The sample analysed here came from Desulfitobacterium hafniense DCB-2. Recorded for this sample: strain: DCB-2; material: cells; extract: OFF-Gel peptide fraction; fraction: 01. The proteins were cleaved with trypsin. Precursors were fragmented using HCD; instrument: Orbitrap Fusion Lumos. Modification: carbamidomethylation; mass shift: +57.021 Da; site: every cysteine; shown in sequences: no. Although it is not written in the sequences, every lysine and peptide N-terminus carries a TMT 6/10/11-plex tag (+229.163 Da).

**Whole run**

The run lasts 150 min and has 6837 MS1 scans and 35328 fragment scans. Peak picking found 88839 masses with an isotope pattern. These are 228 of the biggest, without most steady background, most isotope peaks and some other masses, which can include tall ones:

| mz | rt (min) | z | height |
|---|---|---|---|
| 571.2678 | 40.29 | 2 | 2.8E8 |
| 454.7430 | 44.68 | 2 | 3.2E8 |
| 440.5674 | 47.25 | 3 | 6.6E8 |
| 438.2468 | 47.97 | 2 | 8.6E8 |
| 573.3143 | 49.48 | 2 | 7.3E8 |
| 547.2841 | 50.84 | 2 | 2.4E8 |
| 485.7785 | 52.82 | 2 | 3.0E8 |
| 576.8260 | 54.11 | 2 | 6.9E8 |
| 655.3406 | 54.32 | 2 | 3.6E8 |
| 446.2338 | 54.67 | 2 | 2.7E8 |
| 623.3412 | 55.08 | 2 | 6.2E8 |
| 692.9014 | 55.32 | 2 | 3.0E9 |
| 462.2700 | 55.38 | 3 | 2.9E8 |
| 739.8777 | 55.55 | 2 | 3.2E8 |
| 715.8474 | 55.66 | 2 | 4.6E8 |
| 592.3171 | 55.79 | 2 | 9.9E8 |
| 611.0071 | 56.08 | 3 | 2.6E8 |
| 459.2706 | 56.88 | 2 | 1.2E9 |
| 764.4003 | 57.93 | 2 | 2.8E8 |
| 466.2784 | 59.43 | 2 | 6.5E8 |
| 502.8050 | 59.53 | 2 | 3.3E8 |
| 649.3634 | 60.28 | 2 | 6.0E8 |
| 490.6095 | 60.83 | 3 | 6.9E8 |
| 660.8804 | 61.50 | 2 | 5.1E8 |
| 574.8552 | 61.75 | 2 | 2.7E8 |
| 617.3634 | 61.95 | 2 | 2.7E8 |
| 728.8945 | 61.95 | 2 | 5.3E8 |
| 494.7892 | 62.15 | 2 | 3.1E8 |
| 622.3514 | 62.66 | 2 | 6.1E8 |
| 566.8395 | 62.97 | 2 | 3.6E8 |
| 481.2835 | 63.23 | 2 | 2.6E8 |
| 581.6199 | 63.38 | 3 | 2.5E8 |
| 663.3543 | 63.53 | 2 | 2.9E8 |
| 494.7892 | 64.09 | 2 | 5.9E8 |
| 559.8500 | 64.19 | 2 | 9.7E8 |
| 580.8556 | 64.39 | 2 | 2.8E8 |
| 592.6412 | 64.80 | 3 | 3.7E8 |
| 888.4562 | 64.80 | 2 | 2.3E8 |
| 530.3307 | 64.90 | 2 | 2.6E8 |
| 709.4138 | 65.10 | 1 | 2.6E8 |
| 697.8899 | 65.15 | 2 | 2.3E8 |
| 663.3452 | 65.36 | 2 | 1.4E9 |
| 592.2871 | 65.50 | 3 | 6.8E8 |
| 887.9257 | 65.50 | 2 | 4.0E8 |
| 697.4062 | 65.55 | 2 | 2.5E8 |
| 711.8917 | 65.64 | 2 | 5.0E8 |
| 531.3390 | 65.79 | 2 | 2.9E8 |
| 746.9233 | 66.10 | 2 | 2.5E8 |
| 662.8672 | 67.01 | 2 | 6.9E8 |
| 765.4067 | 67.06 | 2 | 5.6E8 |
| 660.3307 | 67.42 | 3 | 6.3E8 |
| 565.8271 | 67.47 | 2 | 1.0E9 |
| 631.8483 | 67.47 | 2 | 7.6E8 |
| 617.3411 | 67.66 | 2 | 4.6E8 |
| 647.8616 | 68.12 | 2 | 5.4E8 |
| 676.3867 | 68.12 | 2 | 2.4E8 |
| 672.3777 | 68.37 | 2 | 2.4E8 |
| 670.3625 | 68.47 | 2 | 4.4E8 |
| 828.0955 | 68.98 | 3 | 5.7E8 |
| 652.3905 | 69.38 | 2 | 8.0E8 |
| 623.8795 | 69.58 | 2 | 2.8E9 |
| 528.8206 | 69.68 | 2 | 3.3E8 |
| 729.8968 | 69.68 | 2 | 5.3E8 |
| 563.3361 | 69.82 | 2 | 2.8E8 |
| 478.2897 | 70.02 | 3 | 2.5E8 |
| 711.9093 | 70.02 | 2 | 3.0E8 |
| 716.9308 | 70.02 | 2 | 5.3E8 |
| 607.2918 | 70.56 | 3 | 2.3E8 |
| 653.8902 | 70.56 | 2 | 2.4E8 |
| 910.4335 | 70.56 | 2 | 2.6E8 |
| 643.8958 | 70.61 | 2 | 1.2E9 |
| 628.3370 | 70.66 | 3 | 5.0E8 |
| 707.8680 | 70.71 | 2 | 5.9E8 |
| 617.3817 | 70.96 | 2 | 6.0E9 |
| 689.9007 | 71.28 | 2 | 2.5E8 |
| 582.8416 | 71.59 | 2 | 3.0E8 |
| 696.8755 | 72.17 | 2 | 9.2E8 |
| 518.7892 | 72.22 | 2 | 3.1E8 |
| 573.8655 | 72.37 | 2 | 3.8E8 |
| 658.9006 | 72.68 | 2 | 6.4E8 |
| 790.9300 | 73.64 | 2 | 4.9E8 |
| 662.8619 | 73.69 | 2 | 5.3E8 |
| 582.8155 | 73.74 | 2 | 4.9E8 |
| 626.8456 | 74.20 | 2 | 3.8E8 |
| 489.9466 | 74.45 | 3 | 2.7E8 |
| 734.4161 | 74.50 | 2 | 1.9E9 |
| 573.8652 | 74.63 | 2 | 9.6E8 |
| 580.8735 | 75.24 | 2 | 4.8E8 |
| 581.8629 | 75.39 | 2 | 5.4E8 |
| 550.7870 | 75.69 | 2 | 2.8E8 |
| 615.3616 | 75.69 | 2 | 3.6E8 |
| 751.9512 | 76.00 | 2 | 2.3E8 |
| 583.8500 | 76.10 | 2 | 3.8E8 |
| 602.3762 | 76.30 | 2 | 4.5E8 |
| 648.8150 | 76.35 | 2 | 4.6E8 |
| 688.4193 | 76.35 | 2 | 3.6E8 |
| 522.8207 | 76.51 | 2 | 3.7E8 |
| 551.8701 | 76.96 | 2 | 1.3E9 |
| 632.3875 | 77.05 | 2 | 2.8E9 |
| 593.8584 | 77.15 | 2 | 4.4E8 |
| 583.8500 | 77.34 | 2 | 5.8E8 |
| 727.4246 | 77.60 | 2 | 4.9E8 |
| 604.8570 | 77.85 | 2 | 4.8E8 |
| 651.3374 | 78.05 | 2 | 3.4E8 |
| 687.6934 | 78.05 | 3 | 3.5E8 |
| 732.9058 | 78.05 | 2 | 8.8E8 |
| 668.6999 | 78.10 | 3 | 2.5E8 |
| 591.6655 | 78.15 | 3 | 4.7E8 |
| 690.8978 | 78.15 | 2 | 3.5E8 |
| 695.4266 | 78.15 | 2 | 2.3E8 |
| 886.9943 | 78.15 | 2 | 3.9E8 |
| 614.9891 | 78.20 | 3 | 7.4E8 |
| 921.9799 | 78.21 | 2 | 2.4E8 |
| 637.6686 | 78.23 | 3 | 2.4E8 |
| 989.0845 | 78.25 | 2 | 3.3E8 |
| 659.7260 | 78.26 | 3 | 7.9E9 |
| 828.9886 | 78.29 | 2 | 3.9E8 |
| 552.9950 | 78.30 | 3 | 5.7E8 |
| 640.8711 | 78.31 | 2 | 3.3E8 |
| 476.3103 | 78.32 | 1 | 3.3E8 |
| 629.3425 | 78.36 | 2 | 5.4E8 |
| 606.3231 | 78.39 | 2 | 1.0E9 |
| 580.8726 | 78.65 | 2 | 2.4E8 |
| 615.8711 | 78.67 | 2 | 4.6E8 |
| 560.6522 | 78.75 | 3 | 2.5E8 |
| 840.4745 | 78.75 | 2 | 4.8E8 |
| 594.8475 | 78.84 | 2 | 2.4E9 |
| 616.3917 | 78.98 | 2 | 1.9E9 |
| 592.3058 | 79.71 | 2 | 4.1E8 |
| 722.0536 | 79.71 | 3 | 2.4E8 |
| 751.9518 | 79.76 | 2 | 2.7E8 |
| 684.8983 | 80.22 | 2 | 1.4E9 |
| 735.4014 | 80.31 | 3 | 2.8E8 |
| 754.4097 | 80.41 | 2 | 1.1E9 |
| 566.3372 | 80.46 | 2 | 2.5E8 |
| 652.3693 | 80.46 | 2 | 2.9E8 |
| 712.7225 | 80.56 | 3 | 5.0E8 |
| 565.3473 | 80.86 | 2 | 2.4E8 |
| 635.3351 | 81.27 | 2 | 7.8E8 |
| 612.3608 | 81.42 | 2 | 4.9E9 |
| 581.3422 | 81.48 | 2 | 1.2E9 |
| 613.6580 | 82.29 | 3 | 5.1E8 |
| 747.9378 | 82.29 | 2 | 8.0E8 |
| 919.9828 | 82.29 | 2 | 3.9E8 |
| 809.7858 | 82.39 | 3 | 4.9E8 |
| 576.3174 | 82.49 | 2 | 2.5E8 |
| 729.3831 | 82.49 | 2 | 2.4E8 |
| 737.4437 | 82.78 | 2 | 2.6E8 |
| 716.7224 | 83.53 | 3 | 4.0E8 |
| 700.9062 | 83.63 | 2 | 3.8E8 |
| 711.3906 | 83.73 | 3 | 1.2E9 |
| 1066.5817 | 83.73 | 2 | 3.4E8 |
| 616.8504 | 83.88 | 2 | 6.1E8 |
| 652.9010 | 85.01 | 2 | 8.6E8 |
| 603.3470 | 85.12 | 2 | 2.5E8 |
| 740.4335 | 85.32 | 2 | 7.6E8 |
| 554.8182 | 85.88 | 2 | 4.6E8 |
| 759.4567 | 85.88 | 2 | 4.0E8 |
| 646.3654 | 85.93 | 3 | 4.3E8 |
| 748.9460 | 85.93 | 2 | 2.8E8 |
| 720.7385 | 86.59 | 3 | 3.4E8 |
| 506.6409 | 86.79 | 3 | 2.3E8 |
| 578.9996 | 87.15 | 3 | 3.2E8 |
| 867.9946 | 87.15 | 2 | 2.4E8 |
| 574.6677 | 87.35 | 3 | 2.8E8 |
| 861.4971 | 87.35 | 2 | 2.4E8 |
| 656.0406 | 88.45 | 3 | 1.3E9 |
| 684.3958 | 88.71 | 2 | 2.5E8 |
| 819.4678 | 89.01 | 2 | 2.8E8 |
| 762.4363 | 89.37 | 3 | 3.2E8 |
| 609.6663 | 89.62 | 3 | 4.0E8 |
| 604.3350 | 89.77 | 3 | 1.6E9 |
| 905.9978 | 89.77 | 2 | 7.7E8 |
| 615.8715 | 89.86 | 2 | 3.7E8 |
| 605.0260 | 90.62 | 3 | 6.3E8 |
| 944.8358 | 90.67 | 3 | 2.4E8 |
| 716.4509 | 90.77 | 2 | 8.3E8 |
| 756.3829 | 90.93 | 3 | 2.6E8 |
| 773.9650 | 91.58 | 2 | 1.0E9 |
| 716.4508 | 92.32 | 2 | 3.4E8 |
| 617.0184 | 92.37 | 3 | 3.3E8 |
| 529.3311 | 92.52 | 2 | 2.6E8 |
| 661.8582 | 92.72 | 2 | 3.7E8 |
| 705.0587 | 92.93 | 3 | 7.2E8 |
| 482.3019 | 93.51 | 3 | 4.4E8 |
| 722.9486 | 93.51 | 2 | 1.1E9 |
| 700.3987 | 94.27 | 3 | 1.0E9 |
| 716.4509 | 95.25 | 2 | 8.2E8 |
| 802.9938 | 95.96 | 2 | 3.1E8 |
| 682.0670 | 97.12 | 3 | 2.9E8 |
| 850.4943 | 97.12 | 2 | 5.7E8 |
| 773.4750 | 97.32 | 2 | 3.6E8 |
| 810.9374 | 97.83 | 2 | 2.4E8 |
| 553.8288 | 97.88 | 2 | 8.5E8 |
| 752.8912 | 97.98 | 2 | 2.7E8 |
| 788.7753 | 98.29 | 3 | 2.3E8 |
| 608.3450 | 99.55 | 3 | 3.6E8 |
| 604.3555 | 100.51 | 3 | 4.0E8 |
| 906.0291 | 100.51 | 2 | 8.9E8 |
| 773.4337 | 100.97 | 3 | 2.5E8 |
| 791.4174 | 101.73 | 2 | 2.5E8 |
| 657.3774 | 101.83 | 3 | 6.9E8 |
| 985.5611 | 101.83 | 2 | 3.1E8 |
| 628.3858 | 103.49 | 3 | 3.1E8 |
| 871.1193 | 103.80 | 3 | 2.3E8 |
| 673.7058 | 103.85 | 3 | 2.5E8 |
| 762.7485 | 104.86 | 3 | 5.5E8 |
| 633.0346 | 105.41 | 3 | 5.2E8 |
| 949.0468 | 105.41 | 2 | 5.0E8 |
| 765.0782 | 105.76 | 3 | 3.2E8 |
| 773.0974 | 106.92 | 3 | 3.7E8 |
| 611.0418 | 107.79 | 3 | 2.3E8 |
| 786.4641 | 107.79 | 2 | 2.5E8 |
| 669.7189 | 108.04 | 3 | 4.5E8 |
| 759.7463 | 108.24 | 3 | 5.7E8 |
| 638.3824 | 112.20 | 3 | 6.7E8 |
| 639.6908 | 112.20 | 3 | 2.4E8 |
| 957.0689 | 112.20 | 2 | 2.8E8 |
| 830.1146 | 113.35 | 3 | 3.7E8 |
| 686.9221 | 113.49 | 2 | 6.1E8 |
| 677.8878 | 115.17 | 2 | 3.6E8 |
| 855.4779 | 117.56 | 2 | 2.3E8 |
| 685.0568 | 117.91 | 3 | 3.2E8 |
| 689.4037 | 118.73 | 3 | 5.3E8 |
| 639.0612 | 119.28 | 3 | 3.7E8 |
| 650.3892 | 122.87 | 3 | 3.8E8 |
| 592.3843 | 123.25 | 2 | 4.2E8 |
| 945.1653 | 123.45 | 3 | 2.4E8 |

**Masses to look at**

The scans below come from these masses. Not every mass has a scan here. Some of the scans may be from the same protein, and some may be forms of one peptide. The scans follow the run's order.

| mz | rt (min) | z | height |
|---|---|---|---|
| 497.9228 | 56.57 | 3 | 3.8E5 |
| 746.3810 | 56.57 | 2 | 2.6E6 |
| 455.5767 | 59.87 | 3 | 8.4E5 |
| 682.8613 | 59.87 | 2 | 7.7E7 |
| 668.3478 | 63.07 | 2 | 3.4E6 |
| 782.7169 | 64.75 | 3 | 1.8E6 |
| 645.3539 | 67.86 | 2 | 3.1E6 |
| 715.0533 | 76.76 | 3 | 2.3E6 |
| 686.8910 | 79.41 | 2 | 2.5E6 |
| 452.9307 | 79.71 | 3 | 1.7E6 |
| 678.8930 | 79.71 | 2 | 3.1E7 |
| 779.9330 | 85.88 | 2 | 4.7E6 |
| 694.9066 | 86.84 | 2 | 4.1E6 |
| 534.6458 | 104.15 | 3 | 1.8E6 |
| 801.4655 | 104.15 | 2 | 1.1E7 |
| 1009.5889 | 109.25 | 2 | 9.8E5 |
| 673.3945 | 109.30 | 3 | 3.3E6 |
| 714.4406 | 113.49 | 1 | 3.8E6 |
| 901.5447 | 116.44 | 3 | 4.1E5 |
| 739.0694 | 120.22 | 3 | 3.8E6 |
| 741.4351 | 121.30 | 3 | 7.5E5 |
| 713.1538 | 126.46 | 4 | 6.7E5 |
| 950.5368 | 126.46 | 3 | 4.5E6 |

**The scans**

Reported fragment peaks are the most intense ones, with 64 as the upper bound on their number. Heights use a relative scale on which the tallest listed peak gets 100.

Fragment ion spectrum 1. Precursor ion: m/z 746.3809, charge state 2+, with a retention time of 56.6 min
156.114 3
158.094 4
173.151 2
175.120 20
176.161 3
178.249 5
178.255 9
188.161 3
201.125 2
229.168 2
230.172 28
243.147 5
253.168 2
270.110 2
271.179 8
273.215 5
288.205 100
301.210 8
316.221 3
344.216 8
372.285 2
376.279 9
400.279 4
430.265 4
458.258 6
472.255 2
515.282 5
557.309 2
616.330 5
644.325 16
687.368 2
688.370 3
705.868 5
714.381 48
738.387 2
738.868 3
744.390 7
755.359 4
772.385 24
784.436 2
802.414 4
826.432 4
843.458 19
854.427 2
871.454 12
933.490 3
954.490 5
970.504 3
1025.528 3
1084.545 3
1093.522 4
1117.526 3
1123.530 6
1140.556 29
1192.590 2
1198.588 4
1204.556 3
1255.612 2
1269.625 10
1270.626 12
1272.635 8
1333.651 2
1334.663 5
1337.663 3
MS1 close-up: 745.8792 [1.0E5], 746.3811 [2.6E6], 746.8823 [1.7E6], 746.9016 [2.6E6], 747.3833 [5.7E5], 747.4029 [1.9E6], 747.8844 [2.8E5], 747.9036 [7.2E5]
Peptide: NNGEQVM[+15.9949]ADIR
Probability: 0.99
Also possible: none
Peak labels:
y1-17: 158.09
y1: 175.12
cleaved tag: 230.17
y2-17: 271.18
y2: 288.21
a1: 316.22
b1: 344.22
a2: 430.27
b2: 458.26
b3: 515.28
y5-64: 557.31
a4: 616.33
b4: 644.33
p-64^2+: 714.38
a5: 744.39
b5-17: 755.36
b5: 772.39
y7-64: 784.44
a6: 843.46
b6-17: 854.43
b6: 871.45
b7-64: 954.49
y9-64: 970.50
b8-64: 1025.53
y10-64: 1084.55
b9-64: 1140.56
b9: 1204.56
Probably mixed in: AVCGANAEDK (2+, m/z 746.90): y1 376.28, b2 400.28, b5 688.37, b6 802.41, y7 933.49, y8 1093.52, b9 1117.53, y9 1192.59

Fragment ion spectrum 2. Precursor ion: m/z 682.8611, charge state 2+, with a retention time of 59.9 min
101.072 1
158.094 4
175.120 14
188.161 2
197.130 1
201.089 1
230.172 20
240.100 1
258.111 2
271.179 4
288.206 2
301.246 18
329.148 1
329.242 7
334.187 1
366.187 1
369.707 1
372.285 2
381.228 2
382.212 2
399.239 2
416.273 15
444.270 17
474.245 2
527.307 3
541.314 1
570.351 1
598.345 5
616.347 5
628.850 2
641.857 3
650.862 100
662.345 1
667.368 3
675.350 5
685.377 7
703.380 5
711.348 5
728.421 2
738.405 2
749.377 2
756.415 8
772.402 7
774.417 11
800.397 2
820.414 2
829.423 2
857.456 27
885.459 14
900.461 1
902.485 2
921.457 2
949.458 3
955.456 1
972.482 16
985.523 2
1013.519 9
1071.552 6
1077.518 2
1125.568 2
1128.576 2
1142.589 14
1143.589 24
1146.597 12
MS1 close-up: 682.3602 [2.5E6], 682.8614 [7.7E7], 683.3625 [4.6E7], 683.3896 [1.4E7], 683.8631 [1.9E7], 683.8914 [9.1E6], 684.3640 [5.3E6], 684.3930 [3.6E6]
Peptide: VDM[+15.9949]ASAEQIR
Probability: 0.99
Also possible: none
Peak labels:
imm Q: 101.07
y1-17: 158.09
y1: 175.12
cleaved tag: 230.17
y2-17: 271.18
y2: 288.21
a1: 301.25
internal AEQ: 329.15
b1: 329.24
y3-17: 399.24
a2: 416.27
b2: 444.27
b3-64: 527.31
b4-64: 598.35
y5: 616.35
p-64^2+: 650.86
b4: 662.35
b5-64: 685.38
y6: 703.38
b5: 749.38
b6-64: 756.42
y7: 774.42
b6: 820.41
y8-64: 857.46
b7-64: 885.46
y8: 921.46
b7: 949.46
y9-64: 972.48
b8-64: 1013.52
b8: 1077.52

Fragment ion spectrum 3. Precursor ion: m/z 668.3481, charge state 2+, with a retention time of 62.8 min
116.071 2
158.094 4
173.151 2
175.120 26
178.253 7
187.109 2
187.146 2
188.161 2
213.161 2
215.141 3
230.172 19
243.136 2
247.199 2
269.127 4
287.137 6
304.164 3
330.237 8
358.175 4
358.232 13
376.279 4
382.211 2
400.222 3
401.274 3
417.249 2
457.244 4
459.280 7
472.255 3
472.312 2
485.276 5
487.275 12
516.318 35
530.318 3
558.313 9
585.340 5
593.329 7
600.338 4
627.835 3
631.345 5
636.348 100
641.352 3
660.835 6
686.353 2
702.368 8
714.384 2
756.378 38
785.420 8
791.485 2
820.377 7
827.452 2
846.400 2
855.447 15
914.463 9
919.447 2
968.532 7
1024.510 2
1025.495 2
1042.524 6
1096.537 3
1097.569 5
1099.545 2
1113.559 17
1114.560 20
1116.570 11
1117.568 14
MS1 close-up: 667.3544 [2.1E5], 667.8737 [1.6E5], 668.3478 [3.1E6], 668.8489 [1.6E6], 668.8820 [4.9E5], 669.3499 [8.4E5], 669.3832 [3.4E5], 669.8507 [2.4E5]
Peptide: QEAM[+15.9949]DVLER
Probability: 0.99
Also possible: none
Peak labels:
y1-17: 158.09
y1: 175.12
cleaved tag: 230.17
y2-17: 287.14
y2: 304.16
a1: 330.24
b1: 358.23
y3-17: 400.22
y3: 417.25
a2: 459.28
b2: 487.28
y4: 516.32
a3: 530.32
b3: 558.31
y5: 631.35
p-64^2+: 636.35
b4-64: 641.35
y6-64: 714.38
b5-64: 756.38
y7-64: 785.42
b5: 820.38
b6-64: 855.45
y8-64: 914.46
b6: 919.45
b7-64: 968.53
b8-64: 1097.57

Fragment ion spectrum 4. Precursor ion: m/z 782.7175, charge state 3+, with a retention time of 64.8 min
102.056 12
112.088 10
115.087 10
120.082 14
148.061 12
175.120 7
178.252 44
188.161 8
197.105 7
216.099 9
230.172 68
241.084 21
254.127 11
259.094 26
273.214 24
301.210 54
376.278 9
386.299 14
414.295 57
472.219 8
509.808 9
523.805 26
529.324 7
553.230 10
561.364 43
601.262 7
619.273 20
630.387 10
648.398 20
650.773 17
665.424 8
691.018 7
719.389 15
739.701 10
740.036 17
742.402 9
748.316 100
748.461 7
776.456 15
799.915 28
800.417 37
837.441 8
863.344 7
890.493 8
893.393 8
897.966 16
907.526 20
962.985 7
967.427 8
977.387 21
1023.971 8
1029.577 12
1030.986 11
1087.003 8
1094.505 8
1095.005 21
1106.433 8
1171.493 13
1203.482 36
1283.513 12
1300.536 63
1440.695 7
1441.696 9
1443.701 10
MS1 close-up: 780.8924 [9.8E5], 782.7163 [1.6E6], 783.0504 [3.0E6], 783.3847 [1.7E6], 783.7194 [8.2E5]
Peptide: AIFSQNRPPENDGREEEE
Probability: 0.99
Also possible: none
Peak labels:
imm E: 102.06
imm R-17: 112.09
imm F: 120.08
y1: 148.06
internal SQ: 216.10
cleaved tag: 230.17
y2-18: 259.09
a1: 273.21
b1: 301.21
a2: 386.30
b2: 414.30
internal GREE: 472.22
b7^2+: 523.81
internal PPEND: 553.23
b3: 561.36
b4-18: 630.39
b4: 648.40
y11^2+: 650.77
b11^2+: 742.40
y6: 748.32
a5: 748.46
b5: 776.46
b12^2+: 799.92
b12^2+ 13C: 800.42
y7: 863.34
b6: 890.49
y15^2+: 893.39
b14-17^2+: 897.97
y8: 977.39
b7-17: 1029.58
y9: 1106.43
y10: 1203.48
y11-17: 1283.51
y11: 1300.54

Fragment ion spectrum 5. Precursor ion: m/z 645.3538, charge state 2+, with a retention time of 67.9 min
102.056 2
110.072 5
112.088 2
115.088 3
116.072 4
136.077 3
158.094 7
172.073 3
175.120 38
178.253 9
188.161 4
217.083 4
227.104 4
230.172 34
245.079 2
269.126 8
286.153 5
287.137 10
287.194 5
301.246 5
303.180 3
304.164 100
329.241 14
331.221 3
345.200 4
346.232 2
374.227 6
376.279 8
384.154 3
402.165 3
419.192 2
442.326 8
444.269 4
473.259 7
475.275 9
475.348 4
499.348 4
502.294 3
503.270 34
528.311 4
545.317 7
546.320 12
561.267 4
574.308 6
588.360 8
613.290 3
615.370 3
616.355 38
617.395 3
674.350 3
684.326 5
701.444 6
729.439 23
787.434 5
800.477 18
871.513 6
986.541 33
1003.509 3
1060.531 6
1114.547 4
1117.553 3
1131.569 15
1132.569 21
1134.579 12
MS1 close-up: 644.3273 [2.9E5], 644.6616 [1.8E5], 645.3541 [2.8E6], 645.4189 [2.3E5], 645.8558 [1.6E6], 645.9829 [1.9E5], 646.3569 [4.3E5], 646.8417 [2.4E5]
Peptide: GSELLAADER
Probability: 0.99
Also possible: none
Peak labels:
imm E: 102.06
imm R-17: 112.09
y1-17: 158.09
y1: 175.12
internal SE: 217.08
cleaved tag: 230.17
internal DE: 245.08
y2-18: 286.15
y2-17: 287.14
b1: 287.19
y2: 304.16
a2: 346.23
b2: 374.23
y3-17: 402.17
y3: 419.19
a3: 475.28
b3: 503.27
y5: 561.27
a4: 588.36
b4: 616.36
y6: 674.35
a5: 701.44
b5: 729.44
y7: 787.43
b6: 800.48
b7: 871.51
b8: 986.54
y9: 1003.51

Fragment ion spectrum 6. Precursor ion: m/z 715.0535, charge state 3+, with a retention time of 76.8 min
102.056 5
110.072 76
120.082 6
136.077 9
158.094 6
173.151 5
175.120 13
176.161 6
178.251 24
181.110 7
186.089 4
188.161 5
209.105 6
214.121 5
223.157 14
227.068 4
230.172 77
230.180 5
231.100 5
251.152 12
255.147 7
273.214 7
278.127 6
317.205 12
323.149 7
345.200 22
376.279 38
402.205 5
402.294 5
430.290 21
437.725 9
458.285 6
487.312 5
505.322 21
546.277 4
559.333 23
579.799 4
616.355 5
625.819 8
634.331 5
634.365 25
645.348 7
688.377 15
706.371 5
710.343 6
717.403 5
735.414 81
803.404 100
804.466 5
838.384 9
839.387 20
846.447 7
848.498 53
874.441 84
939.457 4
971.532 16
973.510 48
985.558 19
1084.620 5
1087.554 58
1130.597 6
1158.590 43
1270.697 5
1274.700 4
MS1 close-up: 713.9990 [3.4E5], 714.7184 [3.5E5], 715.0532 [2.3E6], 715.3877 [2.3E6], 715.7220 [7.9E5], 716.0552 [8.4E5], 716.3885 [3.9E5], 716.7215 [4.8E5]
Peptide: SLEEDAVNAHLTEEK
Probability: 0.99
Also possible: none
Peak labels:
imm E: 102.06
imm H: 110.07
internal NA-28: 158.09
internal AH-28: 181.11
internal NA: 186.09
internal AH: 209.11
internal VN: 214.12
internal HL-28: 223.16
cleaved tag: 230.17
internal TE: 231.10
internal HL: 251.15
b1: 317.21
internal NAH: 323.15
y1: 376.28
a2: 402.29
b2: 430.29
y2-18: 487.31
y2: 505.32
b3: 559.33
y3-18: 616.36
y3: 634.37
b4: 688.38
y4-18: 717.40
y4: 735.41
b5: 803.40
a6: 846.45
y5: 848.50
b6: 874.44
b7: 973.51
y6: 985.56
b8: 1087.55
a9: 1130.60
b9: 1158.59

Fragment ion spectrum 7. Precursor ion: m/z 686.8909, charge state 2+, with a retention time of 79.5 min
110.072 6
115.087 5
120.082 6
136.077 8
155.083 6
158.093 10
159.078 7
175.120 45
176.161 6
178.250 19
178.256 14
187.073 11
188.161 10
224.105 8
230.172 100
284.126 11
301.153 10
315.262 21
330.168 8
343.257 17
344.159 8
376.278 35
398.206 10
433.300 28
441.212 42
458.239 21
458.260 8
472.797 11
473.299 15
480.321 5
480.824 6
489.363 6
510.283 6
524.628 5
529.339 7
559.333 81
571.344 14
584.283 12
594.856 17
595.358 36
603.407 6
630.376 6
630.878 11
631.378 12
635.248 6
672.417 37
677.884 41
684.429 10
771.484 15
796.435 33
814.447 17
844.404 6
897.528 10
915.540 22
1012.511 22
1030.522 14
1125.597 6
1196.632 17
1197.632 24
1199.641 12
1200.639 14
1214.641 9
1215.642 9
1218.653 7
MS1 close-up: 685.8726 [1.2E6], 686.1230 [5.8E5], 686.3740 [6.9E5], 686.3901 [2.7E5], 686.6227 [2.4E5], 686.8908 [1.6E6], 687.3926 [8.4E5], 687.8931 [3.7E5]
Peptide: none found

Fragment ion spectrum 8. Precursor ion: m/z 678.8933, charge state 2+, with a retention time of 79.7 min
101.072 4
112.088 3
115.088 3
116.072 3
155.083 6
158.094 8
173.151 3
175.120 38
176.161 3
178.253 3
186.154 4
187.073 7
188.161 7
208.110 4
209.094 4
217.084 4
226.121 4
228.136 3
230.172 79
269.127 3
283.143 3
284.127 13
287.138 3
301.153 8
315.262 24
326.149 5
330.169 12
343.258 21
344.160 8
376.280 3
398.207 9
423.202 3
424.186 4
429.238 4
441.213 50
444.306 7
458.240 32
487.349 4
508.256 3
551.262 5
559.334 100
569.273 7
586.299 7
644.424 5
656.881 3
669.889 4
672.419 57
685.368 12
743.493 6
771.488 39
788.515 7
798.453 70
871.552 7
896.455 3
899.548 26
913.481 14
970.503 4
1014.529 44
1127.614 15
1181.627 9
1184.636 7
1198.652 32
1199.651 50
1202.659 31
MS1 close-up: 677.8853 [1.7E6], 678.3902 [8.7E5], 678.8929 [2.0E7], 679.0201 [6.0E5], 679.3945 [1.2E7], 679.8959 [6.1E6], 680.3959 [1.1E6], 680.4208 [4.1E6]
Peptide: ITDIVQPGER
Probability: 0.99
Also possible: none
Peak labels:
imm Q: 101.07
imm R-17: 112.09
internal PG: 155.08
y1-17: 158.09
y1: 175.12
internal GE: 187.07
internal TD: 217.08
internal QP: 226.12
internal VQ: 228.14
cleaved tag: 230.17
internal QPG: 283.14
internal PGE: 284.13
y2-17: 287.14
a1: 315.26
internal TDI: 330.17
b1: 343.26
y3-17: 344.16
internal TDIV: 429.24
y4-17: 441.21
b2: 444.31
y4: 458.24
b3: 559.33
y5-17: 569.27
y5: 586.30
a4: 644.42
p-18^2+: 669.89
b4: 672.42
y6: 685.37
a5: 743.49
b5: 771.49
y7: 798.45
a6: 871.55
y8-17: 896.46
b6: 899.55
y8: 913.48
y9: 1014.53

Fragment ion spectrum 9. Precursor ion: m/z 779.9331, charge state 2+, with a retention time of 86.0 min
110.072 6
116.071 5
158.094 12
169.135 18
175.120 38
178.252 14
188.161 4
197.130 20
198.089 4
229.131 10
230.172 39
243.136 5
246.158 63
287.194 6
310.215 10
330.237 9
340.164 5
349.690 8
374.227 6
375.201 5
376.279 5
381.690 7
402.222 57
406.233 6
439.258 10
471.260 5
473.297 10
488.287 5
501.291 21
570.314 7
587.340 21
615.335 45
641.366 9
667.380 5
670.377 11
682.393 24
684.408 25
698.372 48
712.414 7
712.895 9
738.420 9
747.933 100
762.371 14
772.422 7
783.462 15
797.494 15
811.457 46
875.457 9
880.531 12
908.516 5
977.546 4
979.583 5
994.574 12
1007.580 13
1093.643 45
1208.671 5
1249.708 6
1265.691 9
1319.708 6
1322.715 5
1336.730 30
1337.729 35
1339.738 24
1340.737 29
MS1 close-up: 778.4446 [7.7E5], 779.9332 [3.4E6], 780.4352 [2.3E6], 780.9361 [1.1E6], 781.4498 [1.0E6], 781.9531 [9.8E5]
Peptide: GDVNM[+15.9949]LPVLEAR
Probability: 0.99
Also possible: none
Peak labels:
y1-17: 158.09
y1: 175.12
y2-17: 229.13
cleaved tag: 230.17
y2: 246.16
b1: 287.19
internal LPV: 310.22
a2: 374.23
y3: 375.20
b2: 402.22
internal PVLE: 439.26
y4-17: 471.26
a3: 473.30
y4: 488.29
b3: 501.29
y10-18^2+: 570.31
a4: 587.34
b4: 615.34
y6-17: 667.38
y6: 684.41
b5-64: 698.37
p-64^2+: 747.93
b5: 762.37
y7: 797.49
b6-64: 811.46
b6: 875.46
y8-64: 880.53
b7-64: 908.52
y9-64: 994.57
b8-64: 1007.58
y10-64: 1093.64
y11-64: 1208.67
b10-64: 1249.71

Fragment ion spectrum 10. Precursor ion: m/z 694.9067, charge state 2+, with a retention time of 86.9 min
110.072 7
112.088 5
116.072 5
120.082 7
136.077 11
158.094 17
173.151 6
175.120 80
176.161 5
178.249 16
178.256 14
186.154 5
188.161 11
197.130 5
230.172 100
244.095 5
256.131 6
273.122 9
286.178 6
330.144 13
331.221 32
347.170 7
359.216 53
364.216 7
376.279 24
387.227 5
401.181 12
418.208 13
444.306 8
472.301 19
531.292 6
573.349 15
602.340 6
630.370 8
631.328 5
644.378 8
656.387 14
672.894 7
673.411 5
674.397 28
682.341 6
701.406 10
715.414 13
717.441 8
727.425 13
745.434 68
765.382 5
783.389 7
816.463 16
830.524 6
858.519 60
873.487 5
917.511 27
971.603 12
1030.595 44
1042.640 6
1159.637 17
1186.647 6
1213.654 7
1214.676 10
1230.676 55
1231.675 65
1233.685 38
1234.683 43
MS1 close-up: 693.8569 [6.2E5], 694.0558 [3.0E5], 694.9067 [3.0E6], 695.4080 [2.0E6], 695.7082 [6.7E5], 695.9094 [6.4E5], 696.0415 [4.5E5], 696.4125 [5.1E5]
Peptide: ELTTALIAGDR
Probability: 0.99
Also possible: none
Peak labels:
imm R-17: 112.09
y1-17: 158.09
y1: 175.12
cleaved tag: 230.17
internal AGD: 244.10
y2-17: 273.12
internal TAL: 286.18
y3-17: 330.14
a1: 331.22
y3: 347.17
b1: 359.22
internal LTTA: 387.23
y4-17: 401.18
y4: 418.21
a2: 444.31
b2: 472.30
y5: 531.29
b3: 573.35
y6: 644.38
b4-18: 656.39
b4: 674.40
y7: 715.41
a5: 717.44
b5-18: 727.43
b5: 745.43
y8: 816.46
a6: 830.52
b6: 858.52
y9: 917.51
b7: 971.60
y10: 1030.60
b8: 1042.64

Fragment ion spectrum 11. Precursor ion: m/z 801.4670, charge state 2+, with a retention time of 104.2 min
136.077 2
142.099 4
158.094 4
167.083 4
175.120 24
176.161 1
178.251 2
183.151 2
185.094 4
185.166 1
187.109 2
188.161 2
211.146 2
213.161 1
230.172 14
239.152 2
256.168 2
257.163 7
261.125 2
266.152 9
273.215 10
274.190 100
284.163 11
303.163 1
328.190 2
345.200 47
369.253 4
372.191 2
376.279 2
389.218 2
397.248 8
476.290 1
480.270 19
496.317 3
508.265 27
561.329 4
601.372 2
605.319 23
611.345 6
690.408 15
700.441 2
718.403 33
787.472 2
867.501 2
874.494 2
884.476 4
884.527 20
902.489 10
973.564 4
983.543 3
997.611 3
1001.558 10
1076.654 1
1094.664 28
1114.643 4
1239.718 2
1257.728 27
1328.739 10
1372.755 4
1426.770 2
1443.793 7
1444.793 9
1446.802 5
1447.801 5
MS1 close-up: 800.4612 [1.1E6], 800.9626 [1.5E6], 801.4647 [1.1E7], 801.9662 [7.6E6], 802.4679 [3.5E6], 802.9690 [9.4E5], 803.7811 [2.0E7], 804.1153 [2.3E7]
Peptide: DYPIPSVIVDVR
Probability: 0.99
Also possible: none
Peak labels:
imm Y: 136.08
y1-17: 158.09
internal PS-18: 167.08
y1: 175.12
internal PI-28: 183.15
internal PS: 185.09
internal VI-28: 185.17
internal SV: 187.11
internal PI: 211.15
internal VI: 213.16
cleaved tag: 230.17
y2-17: 257.16
internal YP: 261.13
internal PSV-18: 266.15
y2: 274.19
internal PSV: 284.16
internal IVD: 328.19
b1: 345.20
y3-17: 372.19
y3: 389.22
internal IPSV: 397.25
a2: 480.27
internal PSVIV: 496.32
b2: 508.27
y5: 601.37
b3: 605.32
internal PSVIVD: 611.35
a4: 690.41
y6: 700.44
b4: 718.40
y7: 787.47
y8-17: 867.50
a6: 874.49
b6-18: 884.48
y8: 884.53
b6: 902.49
a7: 973.56
b7-18: 983.54
y9: 997.61
b7: 1001.56
y10-18: 1076.65
y10: 1094.66
b8: 1114.64
y11-18: 1239.72
y11: 1257.73
b10: 1328.74

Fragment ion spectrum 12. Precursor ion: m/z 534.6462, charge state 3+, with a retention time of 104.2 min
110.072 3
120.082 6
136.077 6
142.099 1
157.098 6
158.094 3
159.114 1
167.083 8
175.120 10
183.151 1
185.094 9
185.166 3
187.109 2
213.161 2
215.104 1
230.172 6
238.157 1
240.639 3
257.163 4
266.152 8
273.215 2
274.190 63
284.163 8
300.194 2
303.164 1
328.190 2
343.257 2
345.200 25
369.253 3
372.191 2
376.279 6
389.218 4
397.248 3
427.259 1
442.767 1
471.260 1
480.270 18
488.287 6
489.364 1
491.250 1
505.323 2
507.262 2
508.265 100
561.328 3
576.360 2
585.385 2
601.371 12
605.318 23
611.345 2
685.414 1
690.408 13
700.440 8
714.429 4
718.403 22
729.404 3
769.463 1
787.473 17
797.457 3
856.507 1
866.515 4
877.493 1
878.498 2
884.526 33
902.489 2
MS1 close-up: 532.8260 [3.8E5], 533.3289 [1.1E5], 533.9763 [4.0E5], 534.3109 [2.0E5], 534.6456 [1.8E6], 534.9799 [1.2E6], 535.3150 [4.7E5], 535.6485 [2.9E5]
The same neutral mass as scan 11, at another charge and at about the same time. Recurring here: scan 11's b6, y1, y2, y3, y5, y6, y7 and y8.
Peptide: DYPIPSVIVDVR
Probability: 0.99
Also possible: none
Peak labels:
imm Y: 136.08
internal PS-28: 157.10
y1-17: 158.09
internal SV-28: 159.11
internal PS-18: 167.08
y1: 175.12
internal PS: 185.09
internal VI-28: 185.17
internal SV: 187.11
internal VI: 213.16
internal VD: 215.10
cleaved tag: 230.17
y2-17: 257.16
internal PSV-18: 266.15
y2: 274.19
internal PSV: 284.16
internal SVI: 300.19
internal IVD: 328.19
b1: 345.20
y3-17: 372.19
y3: 389.22
internal IPSV: 397.25
internal VIVD: 427.26
y8^2+: 442.77
y4-17: 471.26
a2: 480.27
y4: 488.29
b2: 508.27
y5: 601.37
b3: 605.32
internal PSVIVD: 611.35
a4: 690.41
y6: 700.44
b4: 718.40
y7-18: 769.46
y7: 787.47
y8-18: 866.52
y8: 884.53
b6: 902.49

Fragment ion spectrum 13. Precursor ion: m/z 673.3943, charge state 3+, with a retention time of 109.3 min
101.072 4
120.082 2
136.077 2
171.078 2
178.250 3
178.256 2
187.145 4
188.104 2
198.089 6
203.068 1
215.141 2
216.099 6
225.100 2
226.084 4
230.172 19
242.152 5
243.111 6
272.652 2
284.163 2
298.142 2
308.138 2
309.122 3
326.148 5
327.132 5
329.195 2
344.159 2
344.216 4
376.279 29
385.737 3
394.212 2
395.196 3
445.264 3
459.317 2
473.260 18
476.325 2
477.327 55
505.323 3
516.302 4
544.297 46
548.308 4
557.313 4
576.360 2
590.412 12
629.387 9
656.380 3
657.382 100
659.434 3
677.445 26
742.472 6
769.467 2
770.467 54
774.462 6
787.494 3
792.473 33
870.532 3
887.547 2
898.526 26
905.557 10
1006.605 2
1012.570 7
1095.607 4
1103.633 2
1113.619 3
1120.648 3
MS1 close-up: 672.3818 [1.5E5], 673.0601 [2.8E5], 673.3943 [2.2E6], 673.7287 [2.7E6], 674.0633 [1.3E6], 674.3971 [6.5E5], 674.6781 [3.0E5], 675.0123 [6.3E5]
Peptide: NEALIQNTLDSLTK
Probability: 0.99
Also possible: none
Peak labels:
imm Q: 101.07
internal TL-28: 187.15
internal NT-28: 188.10
internal NT-18: 198.09
internal DS: 203.07
internal TL: 215.14
internal NT: 216.10
cleaved tag: 230.17
internal IQ: 242.15
internal QN: 243.11
internal QNT-18: 326.15
internal QNT: 344.16
b1: 344.22
y1: 376.28
a2: 445.26
y2-18: 459.32
b2: 473.26
y2: 477.33
a3: 516.30
b3: 544.30
y3: 590.41
a4: 629.39
b4: 657.38
y4-18: 659.43
y4: 677.45
a5: 742.47
b5: 770.47
y5-18: 774.46
y5: 792.47
a6: 870.53
y6-18: 887.55
b6: 898.53
y6: 905.56
y7: 1006.61
b7: 1012.57
b8-18: 1095.61
y8-17: 1103.63
b8: 1113.62
y8: 1120.65

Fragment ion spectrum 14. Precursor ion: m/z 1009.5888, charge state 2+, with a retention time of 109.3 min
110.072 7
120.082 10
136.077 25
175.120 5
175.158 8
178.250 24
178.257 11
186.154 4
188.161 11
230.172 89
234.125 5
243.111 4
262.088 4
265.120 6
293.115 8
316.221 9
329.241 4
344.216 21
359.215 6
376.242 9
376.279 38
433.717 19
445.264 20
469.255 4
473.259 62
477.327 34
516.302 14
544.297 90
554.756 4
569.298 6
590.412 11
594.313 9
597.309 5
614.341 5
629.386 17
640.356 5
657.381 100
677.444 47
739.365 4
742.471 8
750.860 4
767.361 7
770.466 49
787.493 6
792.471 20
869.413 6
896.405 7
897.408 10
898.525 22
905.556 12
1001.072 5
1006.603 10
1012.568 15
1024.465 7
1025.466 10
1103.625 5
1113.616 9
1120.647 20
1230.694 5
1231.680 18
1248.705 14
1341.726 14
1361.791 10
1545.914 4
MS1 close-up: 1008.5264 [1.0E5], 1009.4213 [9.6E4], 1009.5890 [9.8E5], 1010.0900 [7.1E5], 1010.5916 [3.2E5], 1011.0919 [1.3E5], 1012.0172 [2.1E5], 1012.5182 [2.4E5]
The same neutral mass as scan 13, at another charge and at about the same time. Shared peaks include that scan's y1, y2, y3, y4, y5, y6, y7 and y8.
Peptide: NEALIQNTLDSLTK
Probability: 0.99
Also possible: none
Peak labels:
cleaved tag: 230.17
internal QN: 243.11
a1: 316.22
b1: 344.22
y1: 376.28
a2: 445.26
b2: 473.26
y2: 477.33
a3: 516.30
b3: 544.30
y3: 590.41
a4: 629.39
b4-17: 640.36
b4: 657.38
y4: 677.44
a5: 742.47
b5: 770.47
y5: 792.47
b6: 898.53
y6: 905.56
p-17^2+: 1001.07
y7: 1006.60
b7: 1012.57
y8-17: 1103.63
b8: 1113.62
y8: 1120.65
y9-18: 1230.69
y9-17: 1231.68
y9: 1248.71
b10: 1341.73
y10: 1361.79
y12: 1545.91

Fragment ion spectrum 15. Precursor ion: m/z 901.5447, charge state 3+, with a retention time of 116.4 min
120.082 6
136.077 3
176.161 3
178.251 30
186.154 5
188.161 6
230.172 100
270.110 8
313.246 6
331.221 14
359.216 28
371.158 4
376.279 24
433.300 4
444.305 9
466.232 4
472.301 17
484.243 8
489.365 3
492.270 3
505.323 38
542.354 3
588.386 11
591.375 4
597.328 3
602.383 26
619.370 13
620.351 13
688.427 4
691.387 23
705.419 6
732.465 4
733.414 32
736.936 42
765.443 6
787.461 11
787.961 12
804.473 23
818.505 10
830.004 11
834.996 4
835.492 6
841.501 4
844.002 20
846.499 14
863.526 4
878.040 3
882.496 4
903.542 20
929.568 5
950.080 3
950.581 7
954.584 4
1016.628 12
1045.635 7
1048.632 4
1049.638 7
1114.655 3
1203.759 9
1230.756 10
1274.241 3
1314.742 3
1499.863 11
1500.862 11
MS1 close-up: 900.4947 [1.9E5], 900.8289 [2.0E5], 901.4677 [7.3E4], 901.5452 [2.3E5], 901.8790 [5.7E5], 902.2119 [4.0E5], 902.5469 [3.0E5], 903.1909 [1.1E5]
Peptide: EIFNIKPGDTLIVLADEK
Probability: 0.99
Also possible: none
Peak labels:
imm F: 120.08
cleaved tag: 230.17
internal PGD: 270.11
a1: 331.22
b1: 359.22
internal PGDT: 371.16
y1: 376.28
a2: 444.31
b2: 472.30
internal PGDTL: 484.24
y2: 505.32
a3: 591.38
internal PGDTLI: 597.33
b6^2+: 602.38
b3: 619.37
y3: 620.35
y4: 691.39
a4: 705.42
internal FNIK: 732.47
b4: 733.41
b9^2+: 736.94
b10^2+: 787.46
b10^2+ 13C: 787.96
y5: 804.47
a5: 818.51
b11-18^2+: 835.00
b11-17^2+: 835.49
b11^2+: 844.00
b5: 846.50
y6: 903.54
b13^2+: 950.08
b13^2+ 13C: 950.58
y7: 1016.63
b6: 1203.76
y9: 1230.76
y12: 1499.86
y12 13C: 1500.86

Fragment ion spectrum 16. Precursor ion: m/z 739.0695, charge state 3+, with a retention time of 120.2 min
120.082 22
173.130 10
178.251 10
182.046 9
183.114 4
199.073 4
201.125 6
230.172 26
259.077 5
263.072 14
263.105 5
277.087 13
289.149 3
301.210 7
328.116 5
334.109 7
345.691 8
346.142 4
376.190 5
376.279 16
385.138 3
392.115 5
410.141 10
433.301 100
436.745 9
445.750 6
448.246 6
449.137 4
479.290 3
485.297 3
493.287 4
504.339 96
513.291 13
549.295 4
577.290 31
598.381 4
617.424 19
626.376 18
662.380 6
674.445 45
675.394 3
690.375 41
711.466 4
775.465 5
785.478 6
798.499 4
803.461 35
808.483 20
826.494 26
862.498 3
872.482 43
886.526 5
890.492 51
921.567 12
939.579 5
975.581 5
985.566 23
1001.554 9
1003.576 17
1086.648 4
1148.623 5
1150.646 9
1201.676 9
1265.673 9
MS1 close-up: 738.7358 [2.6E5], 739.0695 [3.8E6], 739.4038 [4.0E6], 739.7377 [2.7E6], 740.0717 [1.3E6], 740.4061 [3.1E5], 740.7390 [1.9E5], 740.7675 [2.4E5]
Peptide: AM[+15.9949]ELLSIFDM[+15.9949]EGLAGK
Probability: 0.99
Also possible: none
Peak labels:
imm F: 120.08
internal LS-28: 173.13
internal LS-18: 183.11
internal LS: 201.13
cleaved tag: 230.17
internal M[+15.9949]E-18: 259.08
internal DM[+15.9949]: 263.07
internal FD: 263.11
internal M[+15.9949]E: 277.09
b1: 301.21
internal M[+15.9949]EG: 334.11
internal IFD: 376.19
y1: 376.28
internal DM[+15.9949]E: 392.12
internal FDM[+15.9949]: 410.14
y2: 433.30
b2: 448.25
internal DM[+15.9949]EG: 449.14
y3: 504.34
b3-64: 513.29
a3: 549.30
b3: 577.29
y4: 617.42
b4-64: 626.38
a4: 662.38
y5: 674.45
b4: 690.38
a5: 775.47
y6-18: 785.48
b5: 803.46
b6-64: 826.49
a6: 862.50
b6-18: 872.48
y7-64: 886.53
b6: 890.49
b7-64: 939.58
a7: 975.58
b7-18: 985.57
y8-64: 1001.55
b7: 1003.58
b8-64: 1086.65
y9-64: 1148.62
b8: 1150.65
b9-64: 1201.68
b9: 1265.67

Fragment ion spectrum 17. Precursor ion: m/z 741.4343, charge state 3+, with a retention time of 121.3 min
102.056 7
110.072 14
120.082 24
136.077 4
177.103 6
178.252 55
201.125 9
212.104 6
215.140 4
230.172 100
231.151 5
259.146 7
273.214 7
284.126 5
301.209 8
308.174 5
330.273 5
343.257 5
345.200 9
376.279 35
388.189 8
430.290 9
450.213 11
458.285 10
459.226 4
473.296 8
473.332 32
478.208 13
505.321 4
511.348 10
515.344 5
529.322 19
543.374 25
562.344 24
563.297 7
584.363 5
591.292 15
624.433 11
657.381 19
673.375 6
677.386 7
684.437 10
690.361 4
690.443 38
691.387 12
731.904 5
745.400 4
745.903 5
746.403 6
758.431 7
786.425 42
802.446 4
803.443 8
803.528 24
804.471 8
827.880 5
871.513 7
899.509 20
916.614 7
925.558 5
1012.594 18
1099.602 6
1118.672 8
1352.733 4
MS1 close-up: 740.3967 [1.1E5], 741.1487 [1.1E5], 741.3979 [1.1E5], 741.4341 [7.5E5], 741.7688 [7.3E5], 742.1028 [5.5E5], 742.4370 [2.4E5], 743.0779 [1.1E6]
Peptide: TVLFILSDAQTLEGEK
Probability: 0.99
Also possible: none
Peak labels:
imm E: 102.06
imm F: 120.08
cleaved tag: 230.17
y1: 376.28
b2: 430.29
y2: 505.32
b3: 543.37
y3: 562.34
y4-18: 673.38
b4: 690.44
y4: 691.39
b5: 803.53
y5: 804.47
b6: 916.61
b8: 1118.67

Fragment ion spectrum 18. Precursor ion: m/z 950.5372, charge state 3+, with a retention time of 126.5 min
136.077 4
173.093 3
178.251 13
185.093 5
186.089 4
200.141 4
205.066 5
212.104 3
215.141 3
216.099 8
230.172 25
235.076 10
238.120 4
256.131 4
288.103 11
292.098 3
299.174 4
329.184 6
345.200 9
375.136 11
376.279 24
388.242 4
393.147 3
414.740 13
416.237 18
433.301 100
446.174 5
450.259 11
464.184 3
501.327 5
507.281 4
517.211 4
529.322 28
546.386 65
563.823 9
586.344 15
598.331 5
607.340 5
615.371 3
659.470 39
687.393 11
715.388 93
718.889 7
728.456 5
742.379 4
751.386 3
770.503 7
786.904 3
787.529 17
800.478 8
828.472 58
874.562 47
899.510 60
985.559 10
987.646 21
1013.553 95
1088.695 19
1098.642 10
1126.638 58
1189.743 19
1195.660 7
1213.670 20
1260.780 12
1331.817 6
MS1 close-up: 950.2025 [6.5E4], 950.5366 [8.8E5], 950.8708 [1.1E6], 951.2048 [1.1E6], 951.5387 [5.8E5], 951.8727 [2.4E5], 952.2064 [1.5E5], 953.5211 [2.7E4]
Peptide: DAIGEIANISM[+15.9949]GTAATTLSQLLGK
Probability: 0.99
Also possible: none
Peak labels:
internal TA: 173.09
internal AN: 186.09
internal M[+15.9949]G: 205.07
internal TL: 215.14
internal SQ: 216.10
cleaved tag: 230.17
internal SM[+15.9949]: 235.08
internal SM[+15.9949]G: 292.10
internal IAN: 299.17
internal LSQ: 329.18
b1: 345.20
y1: 376.28
a2: 388.24
internal SM[+15.9949]GT: 393.15
b2: 416.24
y2: 433.30
a3: 501.33
b3: 529.32
y3: 546.39
b4: 586.34
y4: 659.47
a5: 687.39
b5: 715.39
y5-17: 770.50
y5: 787.53
a6: 800.48
b6: 828.47
y6: 874.56
b7: 899.51
a8: 985.56
y7: 987.65
b8: 1013.55
y8: 1088.70
a9: 1098.64
b9: 1126.64
y9: 1189.74
b10-18: 1195.66
b10: 1213.67
y10: 1260.78
y11: 1331.82

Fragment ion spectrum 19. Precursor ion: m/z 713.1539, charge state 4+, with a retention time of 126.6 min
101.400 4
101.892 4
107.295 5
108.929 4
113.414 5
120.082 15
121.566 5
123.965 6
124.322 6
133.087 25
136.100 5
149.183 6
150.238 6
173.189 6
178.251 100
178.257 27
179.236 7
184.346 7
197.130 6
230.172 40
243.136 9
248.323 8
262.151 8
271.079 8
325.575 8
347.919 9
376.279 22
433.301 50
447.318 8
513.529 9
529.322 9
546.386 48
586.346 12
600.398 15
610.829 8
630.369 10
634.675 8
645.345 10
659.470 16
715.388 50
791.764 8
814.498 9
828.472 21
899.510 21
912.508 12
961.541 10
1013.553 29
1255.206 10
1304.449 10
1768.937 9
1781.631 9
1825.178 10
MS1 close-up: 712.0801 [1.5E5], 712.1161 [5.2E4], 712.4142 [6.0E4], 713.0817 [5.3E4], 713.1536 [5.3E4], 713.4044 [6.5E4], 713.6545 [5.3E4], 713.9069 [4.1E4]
The same neutral mass as scan 18, in a different charge state and at about the same time. Shared peaks include scan 18's b5, b6, b7, b8, y1, y2, y3 and y4.
Peptide: DAIGEIANISM[+15.9949]GTAATTLSQLLGK
Probability: 0.90
Also possible: none
Peak labels:
cleaved tag: 230.17
y1: 376.28
y2: 433.30
b3: 529.32
y3: 546.39
b4: 586.35
y4: 659.47
b5: 715.39
b6: 828.47
b7: 899.51
b8: 1013.55

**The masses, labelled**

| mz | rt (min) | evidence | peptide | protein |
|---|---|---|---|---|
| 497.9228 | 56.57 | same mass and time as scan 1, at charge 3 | NNGEQVM[+15.9949]ADIR | CRISPR-associated helicase Cas3 (B8FSG0) |
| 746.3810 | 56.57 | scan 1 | NNGEQVM[+15.9949]ADIR | CRISPR-associated helicase Cas3 (B8FSG0) |
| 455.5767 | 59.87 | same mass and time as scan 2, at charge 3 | VDM[+15.9949]ASAEQIR | CheC, inhibitor of MCP methylation / FliN fusion protein (B8FTQ8) |
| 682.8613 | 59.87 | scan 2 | VDM[+15.9949]ASAEQIR | CheC, inhibitor of MCP methylation / FliN fusion protein (B8FTQ8) |
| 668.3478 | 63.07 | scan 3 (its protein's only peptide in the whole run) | QEAM[+15.9949]DVLER | 4Fe-4S ferredoxin iron-sulfur binding domain protein (B8FS20) (rests on one peptide) |
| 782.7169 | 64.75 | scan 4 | AIFSQNRPPENDGREEEE | Transcriptional regulator, AbrB family (B8FPH6) |
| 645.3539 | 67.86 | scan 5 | GSELLAADER | CRISPR-associated helicase Cas3 (B8FSG0) |
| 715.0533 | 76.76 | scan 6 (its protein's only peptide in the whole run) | SLEEDAVNAHLTEEK | Acyl-CoA dehydrogenase domain protein (B8FQ13) (rests on one peptide) |
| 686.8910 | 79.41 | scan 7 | not assigned | - |
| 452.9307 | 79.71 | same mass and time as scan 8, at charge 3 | ITDIVQPGER | CheC, inhibitor of MCP methylation / FliN fusion protein (B8FTQ8) |
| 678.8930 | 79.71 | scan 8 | ITDIVQPGER | CheC, inhibitor of MCP methylation / FliN fusion protein (B8FTQ8) |
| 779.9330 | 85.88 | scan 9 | GDVNM[+15.9949]LPVLEAR | ABC transporter related (B8G0I1) |
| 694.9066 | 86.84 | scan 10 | ELTTALIAGDR | CRISPR-associated helicase Cas3 (B8FSG0) |
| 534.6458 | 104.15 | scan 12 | DYPIPSVIVDVR | CheC, inhibitor of MCP methylation / FliN fusion protein (B8FTQ8) |
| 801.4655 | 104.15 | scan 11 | DYPIPSVIVDVR | CheC, inhibitor of MCP methylation / FliN fusion protein (B8FTQ8) |
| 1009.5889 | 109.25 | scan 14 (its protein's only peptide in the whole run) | NEALIQNTLDSLTK | ABC transporter related (B8G1N4) (rests on one peptide) |
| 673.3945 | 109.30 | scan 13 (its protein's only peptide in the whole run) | NEALIQNTLDSLTK | ABC transporter related (B8G1N4) (rests on one peptide) |
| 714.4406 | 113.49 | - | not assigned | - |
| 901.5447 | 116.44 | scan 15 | EIFNIKPGDTLIVLADEK | Transcriptional regulator, AbrB family (B8FPH6) |
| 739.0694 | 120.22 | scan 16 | AM[+15.9949]ELLSIFDM[+15.9949]EGLAGK | ABC transporter related (B8G0I1) |
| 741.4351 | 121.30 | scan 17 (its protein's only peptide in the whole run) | TVLFILSDAQTLEGEK | VWA containing CoxE family protein (B8FT74) (rests on one peptide) |
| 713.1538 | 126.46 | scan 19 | DAIGEIANISM[+15.9949]GTAATTLSQLLGK | CheC, inhibitor of MCP methylation / FliN fusion protein (B8FTQ8) |
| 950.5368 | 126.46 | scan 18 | DAIGEIANISM[+15.9949]GTAATTLSQLLGK | CheC, inhibitor of MCP methylation / FliN fusion protein (B8FTQ8) |

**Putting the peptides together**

- Scans 1, 5 and 10: 3 peptides of CRISPR-associated helicase Cas3 (Dhaf_3933, B8FSG0). These scans cover residues 209-219, 248-258 and 485-494 of its 805 residues.
- Scans 2, 8, 11, 12, 18 and 19: 4 peptides of CheC, inhibitor of MCP methylation / FliN fusion protein (Dhaf_4142, B8FTQ8). These scans cover residues 39-62, 71-80, 82-93 and 400-409 of its 417 residues.
- Scans 4 and 15: 2 peptides of Transcriptional regulator, AbrB family (Dhaf_1655, B8FPH6). These scans cover residues 28-45 and 62-79 of its 79 residues.
- Scans 9 and 16: 2 peptides of ABC transporter related (Dhaf_4923, B8G0I1). These scans cover residues 4-15 and 140-155 of its 264 residues.